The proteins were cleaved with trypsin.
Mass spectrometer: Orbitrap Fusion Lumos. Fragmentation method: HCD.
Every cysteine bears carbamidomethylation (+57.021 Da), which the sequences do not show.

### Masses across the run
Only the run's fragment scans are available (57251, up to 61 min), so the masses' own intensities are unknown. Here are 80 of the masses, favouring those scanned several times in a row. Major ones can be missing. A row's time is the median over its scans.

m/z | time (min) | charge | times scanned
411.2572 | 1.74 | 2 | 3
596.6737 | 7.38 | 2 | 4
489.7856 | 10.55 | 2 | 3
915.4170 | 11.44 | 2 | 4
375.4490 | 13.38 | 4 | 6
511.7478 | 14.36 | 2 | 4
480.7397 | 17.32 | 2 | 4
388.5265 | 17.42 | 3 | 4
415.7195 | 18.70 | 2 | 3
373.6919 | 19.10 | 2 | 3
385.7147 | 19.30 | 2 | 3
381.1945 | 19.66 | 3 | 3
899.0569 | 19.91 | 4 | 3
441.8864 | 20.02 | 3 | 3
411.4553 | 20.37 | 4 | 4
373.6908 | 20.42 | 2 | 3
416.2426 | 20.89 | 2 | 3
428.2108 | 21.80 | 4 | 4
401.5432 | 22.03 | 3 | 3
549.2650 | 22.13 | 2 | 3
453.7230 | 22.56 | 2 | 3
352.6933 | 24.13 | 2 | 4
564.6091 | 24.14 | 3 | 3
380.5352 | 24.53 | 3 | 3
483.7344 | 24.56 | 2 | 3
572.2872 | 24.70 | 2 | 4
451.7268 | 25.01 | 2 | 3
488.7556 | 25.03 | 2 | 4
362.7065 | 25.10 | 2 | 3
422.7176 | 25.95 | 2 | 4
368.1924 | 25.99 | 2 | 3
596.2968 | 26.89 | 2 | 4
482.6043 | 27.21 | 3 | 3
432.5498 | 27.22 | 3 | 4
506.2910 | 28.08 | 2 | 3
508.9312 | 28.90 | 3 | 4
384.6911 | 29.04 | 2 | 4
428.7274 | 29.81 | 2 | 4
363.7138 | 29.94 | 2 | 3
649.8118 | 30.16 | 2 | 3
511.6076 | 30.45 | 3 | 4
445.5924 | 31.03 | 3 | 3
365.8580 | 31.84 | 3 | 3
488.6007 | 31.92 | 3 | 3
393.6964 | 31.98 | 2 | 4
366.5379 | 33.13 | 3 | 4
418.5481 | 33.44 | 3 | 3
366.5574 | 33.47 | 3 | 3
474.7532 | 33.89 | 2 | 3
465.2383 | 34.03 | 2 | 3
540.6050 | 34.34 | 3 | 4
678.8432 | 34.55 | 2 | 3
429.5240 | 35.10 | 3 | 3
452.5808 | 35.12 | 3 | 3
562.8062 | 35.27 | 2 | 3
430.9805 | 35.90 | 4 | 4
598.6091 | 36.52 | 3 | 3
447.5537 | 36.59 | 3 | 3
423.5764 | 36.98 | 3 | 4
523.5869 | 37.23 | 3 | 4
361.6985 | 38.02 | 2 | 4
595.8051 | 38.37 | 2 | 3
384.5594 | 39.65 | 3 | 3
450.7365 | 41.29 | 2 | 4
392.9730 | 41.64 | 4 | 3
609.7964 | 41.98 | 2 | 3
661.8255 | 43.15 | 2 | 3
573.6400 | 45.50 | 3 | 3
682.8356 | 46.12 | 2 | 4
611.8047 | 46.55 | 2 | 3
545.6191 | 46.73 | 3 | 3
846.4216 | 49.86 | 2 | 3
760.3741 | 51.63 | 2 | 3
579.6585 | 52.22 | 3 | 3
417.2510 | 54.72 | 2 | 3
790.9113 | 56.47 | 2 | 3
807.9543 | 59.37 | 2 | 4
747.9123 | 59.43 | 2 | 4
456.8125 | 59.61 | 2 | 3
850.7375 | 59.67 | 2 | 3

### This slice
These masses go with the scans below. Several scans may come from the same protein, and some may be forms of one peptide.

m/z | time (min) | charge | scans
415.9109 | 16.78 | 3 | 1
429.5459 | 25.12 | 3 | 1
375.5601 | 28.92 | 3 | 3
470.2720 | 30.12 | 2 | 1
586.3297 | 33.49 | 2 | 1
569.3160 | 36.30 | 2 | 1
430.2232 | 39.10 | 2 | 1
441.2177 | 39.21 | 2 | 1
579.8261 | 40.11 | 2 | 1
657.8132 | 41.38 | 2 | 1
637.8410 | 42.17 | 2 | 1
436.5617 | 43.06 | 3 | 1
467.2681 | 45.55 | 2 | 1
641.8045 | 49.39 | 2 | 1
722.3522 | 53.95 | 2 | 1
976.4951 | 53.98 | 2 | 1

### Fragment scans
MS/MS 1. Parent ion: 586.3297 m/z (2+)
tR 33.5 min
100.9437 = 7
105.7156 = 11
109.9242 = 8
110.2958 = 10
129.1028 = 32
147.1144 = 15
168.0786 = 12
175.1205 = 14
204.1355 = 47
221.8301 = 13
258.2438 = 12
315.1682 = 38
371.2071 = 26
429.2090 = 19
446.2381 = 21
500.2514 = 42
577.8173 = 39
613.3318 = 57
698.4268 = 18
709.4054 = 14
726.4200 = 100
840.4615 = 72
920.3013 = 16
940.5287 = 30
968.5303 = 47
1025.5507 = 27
Fragment annotation:
y1 +K 147.1144
y2 +G 204.1355
y4 +NQ 446.2381
b3 +RVD 371.2071
b4 +E 500.2514
b5 +I 613.3318
b6 +L 726.4200
b7 +N 840.4615
b8 +Q 968.5303
b9 +G 1025.5507
y1-H2O 129.1028
y3-NH3 315.1682
y4-NH3 429.2090
b6-NH3 709.4054
a6 698.4268
a8 940.5287
parent-NH3²⁺ 577.8173
Top hit: RVDEILNQGK
Confidence: 0.99

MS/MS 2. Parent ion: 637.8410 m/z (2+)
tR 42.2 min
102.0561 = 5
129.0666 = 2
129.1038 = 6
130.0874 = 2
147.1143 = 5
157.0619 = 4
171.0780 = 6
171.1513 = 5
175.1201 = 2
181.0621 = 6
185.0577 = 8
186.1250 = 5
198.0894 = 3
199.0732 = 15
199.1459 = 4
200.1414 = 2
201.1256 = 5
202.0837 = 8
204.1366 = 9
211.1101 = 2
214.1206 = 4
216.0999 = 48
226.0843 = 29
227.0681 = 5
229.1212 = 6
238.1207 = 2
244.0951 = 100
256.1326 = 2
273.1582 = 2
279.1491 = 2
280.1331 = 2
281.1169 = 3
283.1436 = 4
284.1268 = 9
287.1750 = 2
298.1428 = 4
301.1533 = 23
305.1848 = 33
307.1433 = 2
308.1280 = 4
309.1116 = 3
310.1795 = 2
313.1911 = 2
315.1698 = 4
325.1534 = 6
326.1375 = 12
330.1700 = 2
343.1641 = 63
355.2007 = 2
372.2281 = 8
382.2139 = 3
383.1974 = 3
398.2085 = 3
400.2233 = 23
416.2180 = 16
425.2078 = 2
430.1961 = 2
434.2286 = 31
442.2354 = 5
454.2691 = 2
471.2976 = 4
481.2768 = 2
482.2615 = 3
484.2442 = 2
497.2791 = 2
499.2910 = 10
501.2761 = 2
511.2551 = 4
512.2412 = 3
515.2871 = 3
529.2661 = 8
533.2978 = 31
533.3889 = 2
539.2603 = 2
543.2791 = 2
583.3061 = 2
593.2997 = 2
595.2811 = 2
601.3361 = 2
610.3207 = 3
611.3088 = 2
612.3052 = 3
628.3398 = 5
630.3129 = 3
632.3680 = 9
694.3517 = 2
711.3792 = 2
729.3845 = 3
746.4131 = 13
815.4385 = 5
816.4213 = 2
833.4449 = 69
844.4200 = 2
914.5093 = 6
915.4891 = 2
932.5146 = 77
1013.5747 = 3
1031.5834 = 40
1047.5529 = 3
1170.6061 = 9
Fragment annotation:
y1 +K 147.1143
y2 +G 204.1366
y3 +T 305.1848
y4 +E 434.2286
y5 +V 533.2978
y6 +V 632.3680
y7 +N 746.4131
y8 +S 833.4449
y9 +V 932.5146
y10 +V 1031.5834
b2 +NE 244.0951
b3 +V 343.1641
b4 +V 442.2354
b5 +S 529.2661
y1-H2O 129.1038
y1-NH3 130.0874
y2-H2O 186.1250
y3-H2O 287.1750
y4-H2O 416.2180
y5-H2O 515.2871
y7-NH3 729.3845
y8-H2O 815.4385
y8-NH3 816.4213
y9-H2O 914.5093
y9-NH3 915.4891
y10-H2O 1013.5747
b2-H2O 226.0843
b2-NH3 227.0681
b3-H2O 325.1534
b3-NH3 326.1375
b4-NH3 425.2078
b5-H2O 511.2551
b5-NH3 512.2412
a2 216.0999
a3 315.1698
internal VV-CO 171.1513
internal VV 199.1459
internal EV-CO 201.1256
internal SN 202.0837
internal EV-H2O 211.1101
internal NV 214.1206
internal EV 229.1212
internal VSN-H2O 283.1436
internal VSN 301.1533
internal NVV 313.1911
internal VET 330.1700
internal VVSN 400.2233
Imm-E 102.0561
Top hit: NEVVSNVVETGK
Confidence: 0.99

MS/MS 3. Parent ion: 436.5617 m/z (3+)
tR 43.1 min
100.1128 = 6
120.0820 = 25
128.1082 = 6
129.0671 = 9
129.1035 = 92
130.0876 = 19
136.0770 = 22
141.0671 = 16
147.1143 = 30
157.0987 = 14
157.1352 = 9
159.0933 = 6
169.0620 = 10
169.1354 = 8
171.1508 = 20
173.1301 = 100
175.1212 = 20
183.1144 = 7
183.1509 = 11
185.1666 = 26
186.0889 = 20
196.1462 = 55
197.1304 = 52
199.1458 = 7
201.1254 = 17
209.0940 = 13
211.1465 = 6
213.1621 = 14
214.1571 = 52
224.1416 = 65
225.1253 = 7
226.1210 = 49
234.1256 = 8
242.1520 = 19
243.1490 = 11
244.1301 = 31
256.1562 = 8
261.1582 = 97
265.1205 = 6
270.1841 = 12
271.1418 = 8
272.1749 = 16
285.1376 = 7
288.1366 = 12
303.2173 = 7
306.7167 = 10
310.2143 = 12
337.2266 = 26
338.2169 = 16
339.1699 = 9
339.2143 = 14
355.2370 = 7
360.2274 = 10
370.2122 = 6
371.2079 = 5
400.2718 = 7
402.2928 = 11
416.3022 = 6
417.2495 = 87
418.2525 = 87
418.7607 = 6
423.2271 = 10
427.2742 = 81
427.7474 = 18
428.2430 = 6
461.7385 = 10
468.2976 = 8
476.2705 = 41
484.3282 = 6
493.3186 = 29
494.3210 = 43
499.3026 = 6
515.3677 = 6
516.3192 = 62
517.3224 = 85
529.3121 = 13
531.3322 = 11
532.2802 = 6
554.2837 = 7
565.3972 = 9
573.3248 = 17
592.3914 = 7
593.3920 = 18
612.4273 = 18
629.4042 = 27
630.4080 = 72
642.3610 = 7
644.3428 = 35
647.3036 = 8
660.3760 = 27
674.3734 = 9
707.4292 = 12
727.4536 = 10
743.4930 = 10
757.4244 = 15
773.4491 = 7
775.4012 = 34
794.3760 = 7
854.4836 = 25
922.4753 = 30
Fragment annotation:
y1 +K 147.1143
y2 +R 303.2173
y3 +V 402.2928
y4 +E 531.3322
y5 +E 660.3760
y6 +D 775.4012
y7 +F 922.4753
y7²⁺ 461.7385
y9²⁺ +AN 554.2837
b2 +SI 201.1254
y1-H2O 129.1035
y1-NH3 130.0876
y5-H2O 642.3610
b2-H2O 183.1144
a2 173.1301
Imm-F 120.0820
Top hit: SIANFDEEVRK
Confidence: 0.90
Looks chimeric with: QDLPPLDEKPR [z=3] - y1 175.1212, y2 272.1749, y3 400.2718, y4 529.3121, y5 644.3428, y6 757.4244, y7 854.4836

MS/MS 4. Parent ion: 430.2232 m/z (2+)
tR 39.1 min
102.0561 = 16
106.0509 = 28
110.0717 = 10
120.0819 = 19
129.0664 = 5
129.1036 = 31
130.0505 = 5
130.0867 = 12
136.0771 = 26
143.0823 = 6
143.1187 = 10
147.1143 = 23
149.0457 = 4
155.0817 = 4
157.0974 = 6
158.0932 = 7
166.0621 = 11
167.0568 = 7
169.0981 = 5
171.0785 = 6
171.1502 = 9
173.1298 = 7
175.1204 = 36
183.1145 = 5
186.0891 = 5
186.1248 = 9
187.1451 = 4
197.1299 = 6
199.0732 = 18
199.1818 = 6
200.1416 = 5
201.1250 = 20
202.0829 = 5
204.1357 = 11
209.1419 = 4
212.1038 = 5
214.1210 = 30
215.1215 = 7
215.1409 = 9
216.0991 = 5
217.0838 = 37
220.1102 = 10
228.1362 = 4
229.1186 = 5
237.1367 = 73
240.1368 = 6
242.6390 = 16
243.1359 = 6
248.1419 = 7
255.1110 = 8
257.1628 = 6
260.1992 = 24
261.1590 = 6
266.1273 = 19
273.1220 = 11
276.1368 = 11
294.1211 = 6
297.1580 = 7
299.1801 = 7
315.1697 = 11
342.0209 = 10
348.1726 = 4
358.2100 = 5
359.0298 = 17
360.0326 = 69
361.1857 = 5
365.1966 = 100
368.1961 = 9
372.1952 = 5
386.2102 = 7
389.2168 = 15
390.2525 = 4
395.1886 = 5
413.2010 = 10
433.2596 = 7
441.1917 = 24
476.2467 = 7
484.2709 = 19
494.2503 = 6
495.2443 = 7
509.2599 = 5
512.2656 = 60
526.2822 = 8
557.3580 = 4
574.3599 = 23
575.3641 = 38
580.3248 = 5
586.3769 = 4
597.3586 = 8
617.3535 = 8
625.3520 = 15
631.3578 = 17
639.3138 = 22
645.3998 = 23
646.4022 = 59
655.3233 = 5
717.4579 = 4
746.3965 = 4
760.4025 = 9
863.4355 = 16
Fragment annotation:
y1 +S 106.0509
y4 +FLE 495.2443
b2 +VH 237.1367
b3 +Q 365.1966
b4 +F 512.2656
b5 +L 625.3520
y2-H2O 217.0838
b3-NH3 348.1726
b4-H2O 494.2503
a2 209.1419
a4 484.2709
a5 597.3586
internal HQFL 526.2822
Imm-E 102.0561
Imm-H 110.0717
Imm-F 120.0819
Top hit: VHQFLES
Confidence: 0.85

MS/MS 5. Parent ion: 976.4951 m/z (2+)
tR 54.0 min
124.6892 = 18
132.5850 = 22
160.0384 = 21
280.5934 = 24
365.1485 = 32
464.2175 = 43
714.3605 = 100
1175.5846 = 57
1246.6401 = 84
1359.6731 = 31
Fragment annotation:
y7 714.3605
y11 1175.5846
y12 +A 1246.6401
b3 +SYN 365.1485
b4 +V 464.2175
Top hit: SYNVEIAGFKEPGAAENR
Confidence: 0.90

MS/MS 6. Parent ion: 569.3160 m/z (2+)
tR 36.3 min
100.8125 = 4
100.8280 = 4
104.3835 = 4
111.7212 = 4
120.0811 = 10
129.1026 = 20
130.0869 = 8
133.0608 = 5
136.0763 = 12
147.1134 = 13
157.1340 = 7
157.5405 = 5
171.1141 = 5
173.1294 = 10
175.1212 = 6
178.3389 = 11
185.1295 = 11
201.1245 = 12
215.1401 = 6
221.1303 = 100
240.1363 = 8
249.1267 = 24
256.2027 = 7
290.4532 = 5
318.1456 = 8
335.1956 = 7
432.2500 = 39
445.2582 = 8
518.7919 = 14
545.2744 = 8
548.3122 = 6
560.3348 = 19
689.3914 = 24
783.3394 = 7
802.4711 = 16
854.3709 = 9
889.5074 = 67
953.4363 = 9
Fragment annotation:
y1 +K 147.1134
y3 +ST 335.1956
y4 +P 432.2500
y6 +EK 689.3914
y7 +L 802.4711
y8 +S 889.5074
y8²⁺ 445.2582
y9²⁺ +F 518.7919
b2 +TF 249.1267
y1-H2O 129.1026
y1-NH3 130.0869
b3-H2O 318.1456
a2 221.1303
internal SL-CO 173.1294
internal SL 201.1245
Imm-F 120.0811
Top hit: TFSLEKPSTK
Confidence: 0.99

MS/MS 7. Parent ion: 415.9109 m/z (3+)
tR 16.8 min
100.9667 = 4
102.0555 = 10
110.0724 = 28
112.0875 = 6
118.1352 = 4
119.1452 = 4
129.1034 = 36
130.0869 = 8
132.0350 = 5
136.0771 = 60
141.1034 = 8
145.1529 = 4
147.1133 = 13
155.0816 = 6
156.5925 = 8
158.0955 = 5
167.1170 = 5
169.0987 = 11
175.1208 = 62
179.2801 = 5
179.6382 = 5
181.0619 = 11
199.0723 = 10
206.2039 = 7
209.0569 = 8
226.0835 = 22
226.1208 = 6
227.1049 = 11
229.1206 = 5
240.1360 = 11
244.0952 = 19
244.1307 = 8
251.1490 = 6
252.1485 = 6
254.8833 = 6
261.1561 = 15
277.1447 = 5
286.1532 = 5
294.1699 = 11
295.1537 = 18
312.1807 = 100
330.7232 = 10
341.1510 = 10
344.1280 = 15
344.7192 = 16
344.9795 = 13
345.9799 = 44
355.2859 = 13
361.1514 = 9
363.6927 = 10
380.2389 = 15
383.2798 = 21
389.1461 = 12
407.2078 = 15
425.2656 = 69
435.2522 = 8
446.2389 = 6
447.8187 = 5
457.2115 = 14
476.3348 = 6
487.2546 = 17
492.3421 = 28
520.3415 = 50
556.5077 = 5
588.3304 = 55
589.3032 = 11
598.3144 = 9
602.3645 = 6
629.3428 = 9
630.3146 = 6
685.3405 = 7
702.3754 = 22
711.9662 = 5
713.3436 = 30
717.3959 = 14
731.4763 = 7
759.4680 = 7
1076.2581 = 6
Fragment annotation:
y1 +K 147.1133
y2 +N 261.1561
y4 +PE 487.2546
y4²⁺ 244.1307
y7²⁺ +PAA 363.6927
b3 +RLL 383.2798
b4 +H 520.3415
b6²⁺ +PA 344.7192
b7 +A 759.4680
b7²⁺ 380.2389
y1-H2O 129.1034
y1-NH3 130.0869
a3 355.2859
a4 492.3421
a7 731.4763
Imm-E 102.0555
Imm-H 110.0724
Imm-R-NH3 112.0875
Top hit: RLLHPAAPENK
Confidence: 0.99

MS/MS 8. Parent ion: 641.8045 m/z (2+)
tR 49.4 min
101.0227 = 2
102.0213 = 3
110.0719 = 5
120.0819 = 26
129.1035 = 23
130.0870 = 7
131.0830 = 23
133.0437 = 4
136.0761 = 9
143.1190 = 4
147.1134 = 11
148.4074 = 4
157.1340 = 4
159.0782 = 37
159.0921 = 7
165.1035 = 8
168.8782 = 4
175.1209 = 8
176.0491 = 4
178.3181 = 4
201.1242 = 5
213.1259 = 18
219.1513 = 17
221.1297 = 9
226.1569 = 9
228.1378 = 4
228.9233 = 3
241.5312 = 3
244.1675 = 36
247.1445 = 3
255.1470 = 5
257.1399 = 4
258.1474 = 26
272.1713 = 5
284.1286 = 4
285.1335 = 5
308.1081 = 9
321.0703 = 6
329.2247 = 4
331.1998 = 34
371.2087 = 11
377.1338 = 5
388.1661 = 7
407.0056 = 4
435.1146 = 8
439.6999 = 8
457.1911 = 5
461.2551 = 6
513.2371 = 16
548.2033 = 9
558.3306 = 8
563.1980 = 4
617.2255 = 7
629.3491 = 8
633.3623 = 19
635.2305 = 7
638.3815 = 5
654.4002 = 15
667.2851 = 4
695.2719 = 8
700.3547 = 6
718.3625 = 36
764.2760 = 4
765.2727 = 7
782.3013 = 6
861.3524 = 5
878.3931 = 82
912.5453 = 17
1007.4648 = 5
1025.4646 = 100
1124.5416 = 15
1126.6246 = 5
Fragment annotation:
y1 +K 147.1134
y2 +P 244.1675
y3 +S 331.1998
y5 +NL 558.3306
y6 +C 718.3625
y7 +C 878.3931
y7²⁺ 439.6999
y8 +F 1025.4646
y8²⁺ 513.2371
y9 +V 1124.5416
b2 +SA 159.0782
b3 +V 258.1474
y1-H2O 129.1035
y1-NH3 130.0870
y2-H2O 226.1569
y6-H2O 700.3547
y8-H2O 1007.4648
a2 131.0830
internal LS 201.1242
internal VF-CO 219.1513
internal NL 228.1378
internal VF 247.1445
internal FC 308.1081
internal CC 321.0703
internal CNL 388.1661
internal CCN 435.1146
internal CCNL 548.2033
Imm-F 120.0819
Imm-C(cam) 133.0437
Top hit: SAVFCCNLSPK
Confidence: 0.99

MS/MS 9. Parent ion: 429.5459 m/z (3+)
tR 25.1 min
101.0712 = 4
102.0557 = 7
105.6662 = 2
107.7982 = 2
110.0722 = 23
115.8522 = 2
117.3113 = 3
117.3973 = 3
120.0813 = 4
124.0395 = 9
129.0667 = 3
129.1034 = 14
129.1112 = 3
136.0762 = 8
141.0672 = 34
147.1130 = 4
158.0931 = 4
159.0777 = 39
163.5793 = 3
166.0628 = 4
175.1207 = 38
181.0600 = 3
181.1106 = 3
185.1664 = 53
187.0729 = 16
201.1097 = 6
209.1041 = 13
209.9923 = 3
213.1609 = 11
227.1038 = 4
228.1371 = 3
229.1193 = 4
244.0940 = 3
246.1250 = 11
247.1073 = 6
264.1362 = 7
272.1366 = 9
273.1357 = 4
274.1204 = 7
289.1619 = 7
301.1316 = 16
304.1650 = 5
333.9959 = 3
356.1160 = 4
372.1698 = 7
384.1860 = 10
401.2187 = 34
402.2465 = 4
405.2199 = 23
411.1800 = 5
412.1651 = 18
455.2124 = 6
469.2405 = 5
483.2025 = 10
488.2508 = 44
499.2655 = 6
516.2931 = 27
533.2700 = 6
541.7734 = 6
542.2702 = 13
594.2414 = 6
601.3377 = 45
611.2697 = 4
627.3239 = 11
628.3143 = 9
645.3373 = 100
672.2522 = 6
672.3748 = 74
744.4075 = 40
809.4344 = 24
Fragment annotation:
y1 +R 175.1207
y2 +E 304.1650
y3 +P 401.2187
y3²⁺ 201.1097
y4 +S 488.2508
y5 +L 601.3377
y6 +A 672.3748
y7 +H 809.4344
y7²⁺ 405.2199
b2 +GE 187.0729
y1-NH3 158.0931
y9-H2O²⁺ 541.7734
y9-NH3²⁺ 542.2702
a2 159.0777
internal HA-CO 181.1106
internal HA 209.1041
internal PE 227.1038
internal YH-CO 273.1357
internal YH 301.1316
internal YHA 372.1698
Imm-Q 101.0712
Imm-E 102.0557
Imm-H 110.0722
Imm-Y 136.0762
Top hit: GEQYHALSPER
Confidence: 0.99

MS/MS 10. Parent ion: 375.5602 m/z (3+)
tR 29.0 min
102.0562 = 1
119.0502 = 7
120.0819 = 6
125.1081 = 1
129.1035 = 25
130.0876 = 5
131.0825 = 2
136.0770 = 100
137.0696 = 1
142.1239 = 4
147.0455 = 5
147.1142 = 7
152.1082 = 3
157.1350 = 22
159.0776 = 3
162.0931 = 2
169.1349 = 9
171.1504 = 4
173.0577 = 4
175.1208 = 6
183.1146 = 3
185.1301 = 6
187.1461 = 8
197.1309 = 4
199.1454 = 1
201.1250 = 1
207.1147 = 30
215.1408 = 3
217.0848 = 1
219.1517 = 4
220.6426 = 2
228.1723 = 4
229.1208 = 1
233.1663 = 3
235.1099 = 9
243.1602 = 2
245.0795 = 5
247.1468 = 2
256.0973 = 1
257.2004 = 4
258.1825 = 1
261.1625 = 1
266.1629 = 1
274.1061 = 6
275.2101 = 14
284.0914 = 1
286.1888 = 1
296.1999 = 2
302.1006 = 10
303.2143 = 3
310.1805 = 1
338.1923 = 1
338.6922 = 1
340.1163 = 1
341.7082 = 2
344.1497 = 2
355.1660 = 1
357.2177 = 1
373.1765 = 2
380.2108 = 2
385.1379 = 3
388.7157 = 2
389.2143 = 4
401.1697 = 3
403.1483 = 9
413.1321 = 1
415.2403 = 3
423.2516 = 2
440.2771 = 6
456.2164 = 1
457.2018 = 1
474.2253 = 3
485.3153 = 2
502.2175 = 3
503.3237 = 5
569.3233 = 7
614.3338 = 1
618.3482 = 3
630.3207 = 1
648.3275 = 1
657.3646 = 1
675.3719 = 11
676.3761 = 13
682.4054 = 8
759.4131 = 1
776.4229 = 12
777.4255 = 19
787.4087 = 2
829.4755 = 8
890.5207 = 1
Fragment annotation:
y1 +R 175.1208
y2 +K 303.2143
y3 +H 440.2771
y3²⁺ 220.6426
y4 +E 569.3233
y5 +L 682.4054
y5²⁺ 341.7082
y6 +F 829.4755
y6²⁺ 415.2403
b2 +PV 197.1309
b3 +V 296.1999
y2-NH3 286.1888
y3-NH3 423.2516
a2 169.1349
Imm-E 102.0562
Imm-F 120.0819
Top hit: PVVFLEHKR
Confidence: 0.90

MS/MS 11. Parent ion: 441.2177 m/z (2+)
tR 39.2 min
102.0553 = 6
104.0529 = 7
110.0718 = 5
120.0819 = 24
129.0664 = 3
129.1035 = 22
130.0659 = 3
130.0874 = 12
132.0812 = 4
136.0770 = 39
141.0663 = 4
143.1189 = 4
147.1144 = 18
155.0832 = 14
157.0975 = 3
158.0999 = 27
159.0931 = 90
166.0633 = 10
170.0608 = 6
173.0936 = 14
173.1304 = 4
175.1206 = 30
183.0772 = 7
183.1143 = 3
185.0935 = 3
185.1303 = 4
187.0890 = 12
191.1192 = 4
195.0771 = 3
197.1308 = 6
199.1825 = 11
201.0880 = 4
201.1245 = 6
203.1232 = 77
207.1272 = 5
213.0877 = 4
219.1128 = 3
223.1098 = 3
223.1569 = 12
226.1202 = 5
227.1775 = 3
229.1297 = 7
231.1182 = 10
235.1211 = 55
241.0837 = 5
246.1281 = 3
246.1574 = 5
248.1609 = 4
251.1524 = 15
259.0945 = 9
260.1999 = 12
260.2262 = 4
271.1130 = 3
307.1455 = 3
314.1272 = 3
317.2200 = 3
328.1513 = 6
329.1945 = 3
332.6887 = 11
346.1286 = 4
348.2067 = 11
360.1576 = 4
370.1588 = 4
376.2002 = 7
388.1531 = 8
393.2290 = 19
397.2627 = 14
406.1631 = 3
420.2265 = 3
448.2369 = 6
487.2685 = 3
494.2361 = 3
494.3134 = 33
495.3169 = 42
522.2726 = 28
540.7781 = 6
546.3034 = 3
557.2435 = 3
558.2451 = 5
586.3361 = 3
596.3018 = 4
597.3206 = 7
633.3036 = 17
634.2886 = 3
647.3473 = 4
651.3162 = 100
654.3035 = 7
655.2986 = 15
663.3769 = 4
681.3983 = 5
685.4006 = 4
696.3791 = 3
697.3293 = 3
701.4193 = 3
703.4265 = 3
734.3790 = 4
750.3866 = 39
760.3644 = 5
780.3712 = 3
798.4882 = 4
Fragment annotation:
y1 +R 175.1206
y2 +A 246.1574
y3 +F 393.2290
y4 +E 522.2726
y5 +E 651.3162
y6 +V 750.3866
b2 +MV 231.1182
y2-NH3 229.1297
y3-NH3 376.2002
y5-H2O 633.3036
y5-NH3 634.2886
a2 203.1232
internal EEF-H2O 388.1531
internal EEF 406.1631
Imm-E 102.0553
Imm-M 104.0529
Imm-F 120.0819
Top hit: MVEEFAR
Confidence: 0.99

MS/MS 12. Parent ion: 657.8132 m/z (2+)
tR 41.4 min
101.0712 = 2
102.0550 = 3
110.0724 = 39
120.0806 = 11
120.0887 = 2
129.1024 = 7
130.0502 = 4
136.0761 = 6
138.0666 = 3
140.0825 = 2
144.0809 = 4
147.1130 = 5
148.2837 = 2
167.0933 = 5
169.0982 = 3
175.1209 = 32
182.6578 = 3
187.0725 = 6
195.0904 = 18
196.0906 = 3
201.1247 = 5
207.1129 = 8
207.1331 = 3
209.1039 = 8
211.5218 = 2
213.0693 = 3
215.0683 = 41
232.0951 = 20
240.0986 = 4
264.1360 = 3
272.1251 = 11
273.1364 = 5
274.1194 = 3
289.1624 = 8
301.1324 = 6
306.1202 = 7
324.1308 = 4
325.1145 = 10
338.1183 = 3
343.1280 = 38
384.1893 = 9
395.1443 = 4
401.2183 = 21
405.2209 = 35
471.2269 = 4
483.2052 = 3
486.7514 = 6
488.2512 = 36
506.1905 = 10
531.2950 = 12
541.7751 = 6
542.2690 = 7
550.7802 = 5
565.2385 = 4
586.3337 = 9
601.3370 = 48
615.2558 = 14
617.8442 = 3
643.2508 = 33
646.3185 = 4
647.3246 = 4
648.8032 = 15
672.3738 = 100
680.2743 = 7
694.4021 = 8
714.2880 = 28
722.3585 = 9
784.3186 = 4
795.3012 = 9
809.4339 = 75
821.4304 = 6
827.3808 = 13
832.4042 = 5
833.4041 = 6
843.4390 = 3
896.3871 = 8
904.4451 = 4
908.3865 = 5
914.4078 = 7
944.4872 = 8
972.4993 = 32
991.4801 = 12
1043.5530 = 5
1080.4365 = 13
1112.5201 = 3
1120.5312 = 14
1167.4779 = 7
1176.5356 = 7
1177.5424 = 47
Against scan 9, the neutral mass is about 28.00 Da heavier. Recurring here: scan 9's y1, y3, y4, y5, y6, y7 and y7²⁺. Shifted by that mass: scan 9's b2 to 215.0683.
Fragment annotation:
y1 +R 175.1209
y3 +PE 401.2183
y4 +S 488.2512
y5 +L 601.3370
y6 +A 672.3738
y7 +H 809.4339
y7²⁺ 405.2209
y8 +Y 972.4993
y8²⁺ 486.7514
y9²⁺ +Q 550.7802
b2 +[Formyl]-GE 215.0683
b3 +Q 343.1280
b4 +Y 506.1905
b5 +H 643.2508
b6 +A 714.2880
b7 +L 827.3808
b8 +S 914.4078
y3-NH3 384.1893
y4-NH3 471.2269
y9-H2O²⁺ 541.7751
y9-NH3²⁺ 542.2690
b3-H2O 325.1145
a2 187.0725
a5 615.2558
parent-H2O²⁺ 648.8032
internal LS 201.1247
internal HA 209.1039
internal YH-CO 273.1364
internal YH 301.1324
Imm-Q 101.0712
Imm-E 102.0550
Imm-H 110.0724
Imm-Y 136.0761
Top hit: [Formyl]-GEQYHALSPER
Confidence: 0.80

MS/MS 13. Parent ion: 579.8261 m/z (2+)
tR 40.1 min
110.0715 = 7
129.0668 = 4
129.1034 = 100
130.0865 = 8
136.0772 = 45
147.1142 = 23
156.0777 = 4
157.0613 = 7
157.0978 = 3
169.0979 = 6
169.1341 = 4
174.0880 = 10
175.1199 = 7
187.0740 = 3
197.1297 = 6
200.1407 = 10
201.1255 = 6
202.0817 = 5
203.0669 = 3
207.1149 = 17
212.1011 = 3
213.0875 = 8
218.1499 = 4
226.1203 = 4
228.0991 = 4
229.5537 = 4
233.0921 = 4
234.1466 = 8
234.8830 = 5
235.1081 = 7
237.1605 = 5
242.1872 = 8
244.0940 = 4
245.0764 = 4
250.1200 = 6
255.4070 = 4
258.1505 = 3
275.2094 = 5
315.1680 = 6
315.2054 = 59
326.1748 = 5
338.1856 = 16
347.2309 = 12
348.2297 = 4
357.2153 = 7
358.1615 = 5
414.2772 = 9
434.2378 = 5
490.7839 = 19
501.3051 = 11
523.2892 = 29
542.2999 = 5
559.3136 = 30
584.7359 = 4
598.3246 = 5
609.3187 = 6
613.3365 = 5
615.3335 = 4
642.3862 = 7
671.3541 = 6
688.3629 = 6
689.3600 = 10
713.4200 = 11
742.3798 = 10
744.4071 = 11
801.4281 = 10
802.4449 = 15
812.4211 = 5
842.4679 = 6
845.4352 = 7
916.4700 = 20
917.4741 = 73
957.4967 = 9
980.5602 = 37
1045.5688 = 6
Fragment annotation:
y1 +K 147.1142
y2 +S 234.1466
y3 +L 347.2309
y5 +PD 559.3136
y6 +E 688.3629
y8 +DI 916.4700
b2 +IK 242.1872
b3 +D 357.2153
y1-H2O 129.1034
y1-NH3 130.0865
y6 iso1 689.3600
y8 iso1 917.4741
Top hit: IKDIEPDLSK with an M+1 precursor
Confidence: 0.90

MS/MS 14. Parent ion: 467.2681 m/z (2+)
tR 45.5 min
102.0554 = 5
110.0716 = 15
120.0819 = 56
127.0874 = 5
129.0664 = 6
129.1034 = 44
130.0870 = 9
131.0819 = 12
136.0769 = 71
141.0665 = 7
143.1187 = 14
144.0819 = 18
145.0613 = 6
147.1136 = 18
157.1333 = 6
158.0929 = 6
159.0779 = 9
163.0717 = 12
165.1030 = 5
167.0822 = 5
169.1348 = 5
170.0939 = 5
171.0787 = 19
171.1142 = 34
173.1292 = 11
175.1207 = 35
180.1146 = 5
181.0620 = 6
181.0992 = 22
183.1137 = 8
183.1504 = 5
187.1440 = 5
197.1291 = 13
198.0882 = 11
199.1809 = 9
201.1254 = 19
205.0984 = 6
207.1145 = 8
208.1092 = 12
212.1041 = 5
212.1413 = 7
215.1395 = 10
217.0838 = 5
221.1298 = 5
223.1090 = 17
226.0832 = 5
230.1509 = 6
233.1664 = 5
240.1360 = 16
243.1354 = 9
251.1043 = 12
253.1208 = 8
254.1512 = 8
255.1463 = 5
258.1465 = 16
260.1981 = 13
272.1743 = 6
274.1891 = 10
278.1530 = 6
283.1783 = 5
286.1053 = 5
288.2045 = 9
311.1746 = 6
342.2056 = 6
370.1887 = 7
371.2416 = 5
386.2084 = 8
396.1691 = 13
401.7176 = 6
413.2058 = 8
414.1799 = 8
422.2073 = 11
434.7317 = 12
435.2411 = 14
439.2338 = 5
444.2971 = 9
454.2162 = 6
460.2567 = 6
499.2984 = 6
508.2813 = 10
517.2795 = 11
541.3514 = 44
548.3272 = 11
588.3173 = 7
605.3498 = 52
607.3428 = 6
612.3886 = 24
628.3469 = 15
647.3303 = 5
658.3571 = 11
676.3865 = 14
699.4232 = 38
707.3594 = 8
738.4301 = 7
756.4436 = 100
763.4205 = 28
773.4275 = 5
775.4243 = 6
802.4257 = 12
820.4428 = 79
Fragment annotation:
y1 +R 175.1207
y2 +L 288.2045
y3 +M[Oxidation] 435.2411
y4 +I 548.3272
y5 +G 605.3498
y6 +A 676.3865
y7 +S 763.4205
y8 +G 820.4428
b2 +IG 171.1142
b3 +S 258.1465
b5 +AG 386.2084
y1-NH3 158.0929
y3-CH4SO 371.2416
y5-CH4SO 541.3514
y5-NH3 588.3173
y6-CH4SO 612.3886
y7-CH4SO 699.4232
y8-CH4SO 756.4436
y8-H2O 802.4257
y8-H2O²⁺ 401.7176
b3-H2O 240.1360
b4-H2O 311.1746
a2 143.1187
a3 230.1509
Top hit: IGSAGIM[Oxidation]LR
Confidence: 0.99

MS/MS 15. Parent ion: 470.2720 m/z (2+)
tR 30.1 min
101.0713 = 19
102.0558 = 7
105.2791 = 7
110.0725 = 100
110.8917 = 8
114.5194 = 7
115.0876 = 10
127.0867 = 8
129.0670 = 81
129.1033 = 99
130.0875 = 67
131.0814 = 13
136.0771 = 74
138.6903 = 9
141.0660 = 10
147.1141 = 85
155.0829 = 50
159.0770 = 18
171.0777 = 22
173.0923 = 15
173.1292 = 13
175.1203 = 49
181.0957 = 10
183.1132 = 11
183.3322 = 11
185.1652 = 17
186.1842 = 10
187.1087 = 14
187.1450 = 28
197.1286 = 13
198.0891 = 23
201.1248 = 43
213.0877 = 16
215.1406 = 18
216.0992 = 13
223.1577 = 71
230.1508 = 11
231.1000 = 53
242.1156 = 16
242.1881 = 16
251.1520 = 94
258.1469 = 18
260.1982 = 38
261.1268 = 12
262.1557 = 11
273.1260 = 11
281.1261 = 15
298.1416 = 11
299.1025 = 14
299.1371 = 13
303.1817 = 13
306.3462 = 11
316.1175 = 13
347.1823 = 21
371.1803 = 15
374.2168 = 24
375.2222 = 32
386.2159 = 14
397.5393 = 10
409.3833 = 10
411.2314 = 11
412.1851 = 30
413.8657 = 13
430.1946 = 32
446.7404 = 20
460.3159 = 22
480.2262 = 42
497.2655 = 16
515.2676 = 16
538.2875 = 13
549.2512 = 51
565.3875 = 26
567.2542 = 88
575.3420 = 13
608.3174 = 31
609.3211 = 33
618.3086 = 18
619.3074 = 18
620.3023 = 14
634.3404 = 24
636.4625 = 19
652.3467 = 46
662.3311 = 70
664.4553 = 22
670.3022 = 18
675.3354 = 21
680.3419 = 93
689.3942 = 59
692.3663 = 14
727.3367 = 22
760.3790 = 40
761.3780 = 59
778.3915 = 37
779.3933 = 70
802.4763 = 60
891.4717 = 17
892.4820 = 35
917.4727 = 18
Fragment annotation:
y1 +K 147.1141
y2 +I 260.1982
y4 +SL 460.3159
y5 +D 575.3420
y6 +N 689.3942
y7 +L 802.4763
b2 +HL 251.1520
b4 +ND 480.2262
b5 +S 567.2542
b6 +L 680.3419
y1-H2O 129.1033
y1-NH3 130.0875
y2-H2O 242.1881
b3-H2O 347.1823
b5-H2O 549.2512
b6-H2O 662.3311
a2 223.1577
a6 652.3467
internal LNDS 430.1946
Imm-H 110.0725
Top hit: HLNDSLIK
Confidence: 0.99

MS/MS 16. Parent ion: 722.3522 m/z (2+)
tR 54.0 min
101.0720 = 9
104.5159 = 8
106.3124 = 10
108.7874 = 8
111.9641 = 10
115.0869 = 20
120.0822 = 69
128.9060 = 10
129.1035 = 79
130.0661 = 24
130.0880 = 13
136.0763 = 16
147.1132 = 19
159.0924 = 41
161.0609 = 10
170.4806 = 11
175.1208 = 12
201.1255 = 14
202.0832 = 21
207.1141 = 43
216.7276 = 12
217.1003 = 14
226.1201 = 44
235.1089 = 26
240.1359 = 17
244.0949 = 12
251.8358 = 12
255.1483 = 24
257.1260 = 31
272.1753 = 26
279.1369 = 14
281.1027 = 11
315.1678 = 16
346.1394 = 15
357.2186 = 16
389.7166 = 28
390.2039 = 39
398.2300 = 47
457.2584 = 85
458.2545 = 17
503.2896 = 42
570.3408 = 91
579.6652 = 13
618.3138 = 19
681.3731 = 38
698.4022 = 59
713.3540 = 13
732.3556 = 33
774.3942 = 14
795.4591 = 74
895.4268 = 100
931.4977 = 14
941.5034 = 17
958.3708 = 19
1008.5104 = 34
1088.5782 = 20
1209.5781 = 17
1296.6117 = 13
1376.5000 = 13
Fragment annotation:
y1 +K 147.1132
y3 +NE 390.2039
y4 +I 503.2896
y5 +D 618.3138
y6 +N 732.3556
y7 +Y 895.4268
y8 +L 1008.5104
y10 +SN 1209.5781
y11 +S 1296.6117
b2 +FS 235.1089
y1-H2O 129.1035
y1-NH3 130.0880
b2-H2O 217.1003
a2 207.1141
parent-H2O²⁺ 713.3540
internal SNL 315.1678
Imm-F 120.0822
Imm-Y 136.0763
Top hit: FSSNLYNDINEK
Confidence: 0.90

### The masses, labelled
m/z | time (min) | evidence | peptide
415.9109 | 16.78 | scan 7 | RLLHPAAPENK
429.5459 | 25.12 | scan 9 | GEQYHALSPER
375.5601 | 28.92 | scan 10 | PVVFLEHKR
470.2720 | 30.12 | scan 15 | HLNDSLIK
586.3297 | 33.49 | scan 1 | RVDEILNQGK
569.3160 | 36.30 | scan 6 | TFSLEKPSTK
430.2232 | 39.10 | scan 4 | VHQFLES
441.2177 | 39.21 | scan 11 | MVEEFAR
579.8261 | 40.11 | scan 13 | IKDIEPDLSK with an M+1 precursor
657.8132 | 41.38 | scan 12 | [Formyl]-GEQYHALSPER (uncertain)
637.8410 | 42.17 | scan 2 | NEVVSNVVETGK
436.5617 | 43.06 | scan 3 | SIANFDEEVRK
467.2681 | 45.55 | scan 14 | IGSAGIM[Oxidation]LR
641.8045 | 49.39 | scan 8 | SAVFCCNLSPK
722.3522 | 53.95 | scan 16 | FSSNLYNDINEK
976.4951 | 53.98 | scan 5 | SYNVEIAGFKEPGAAENR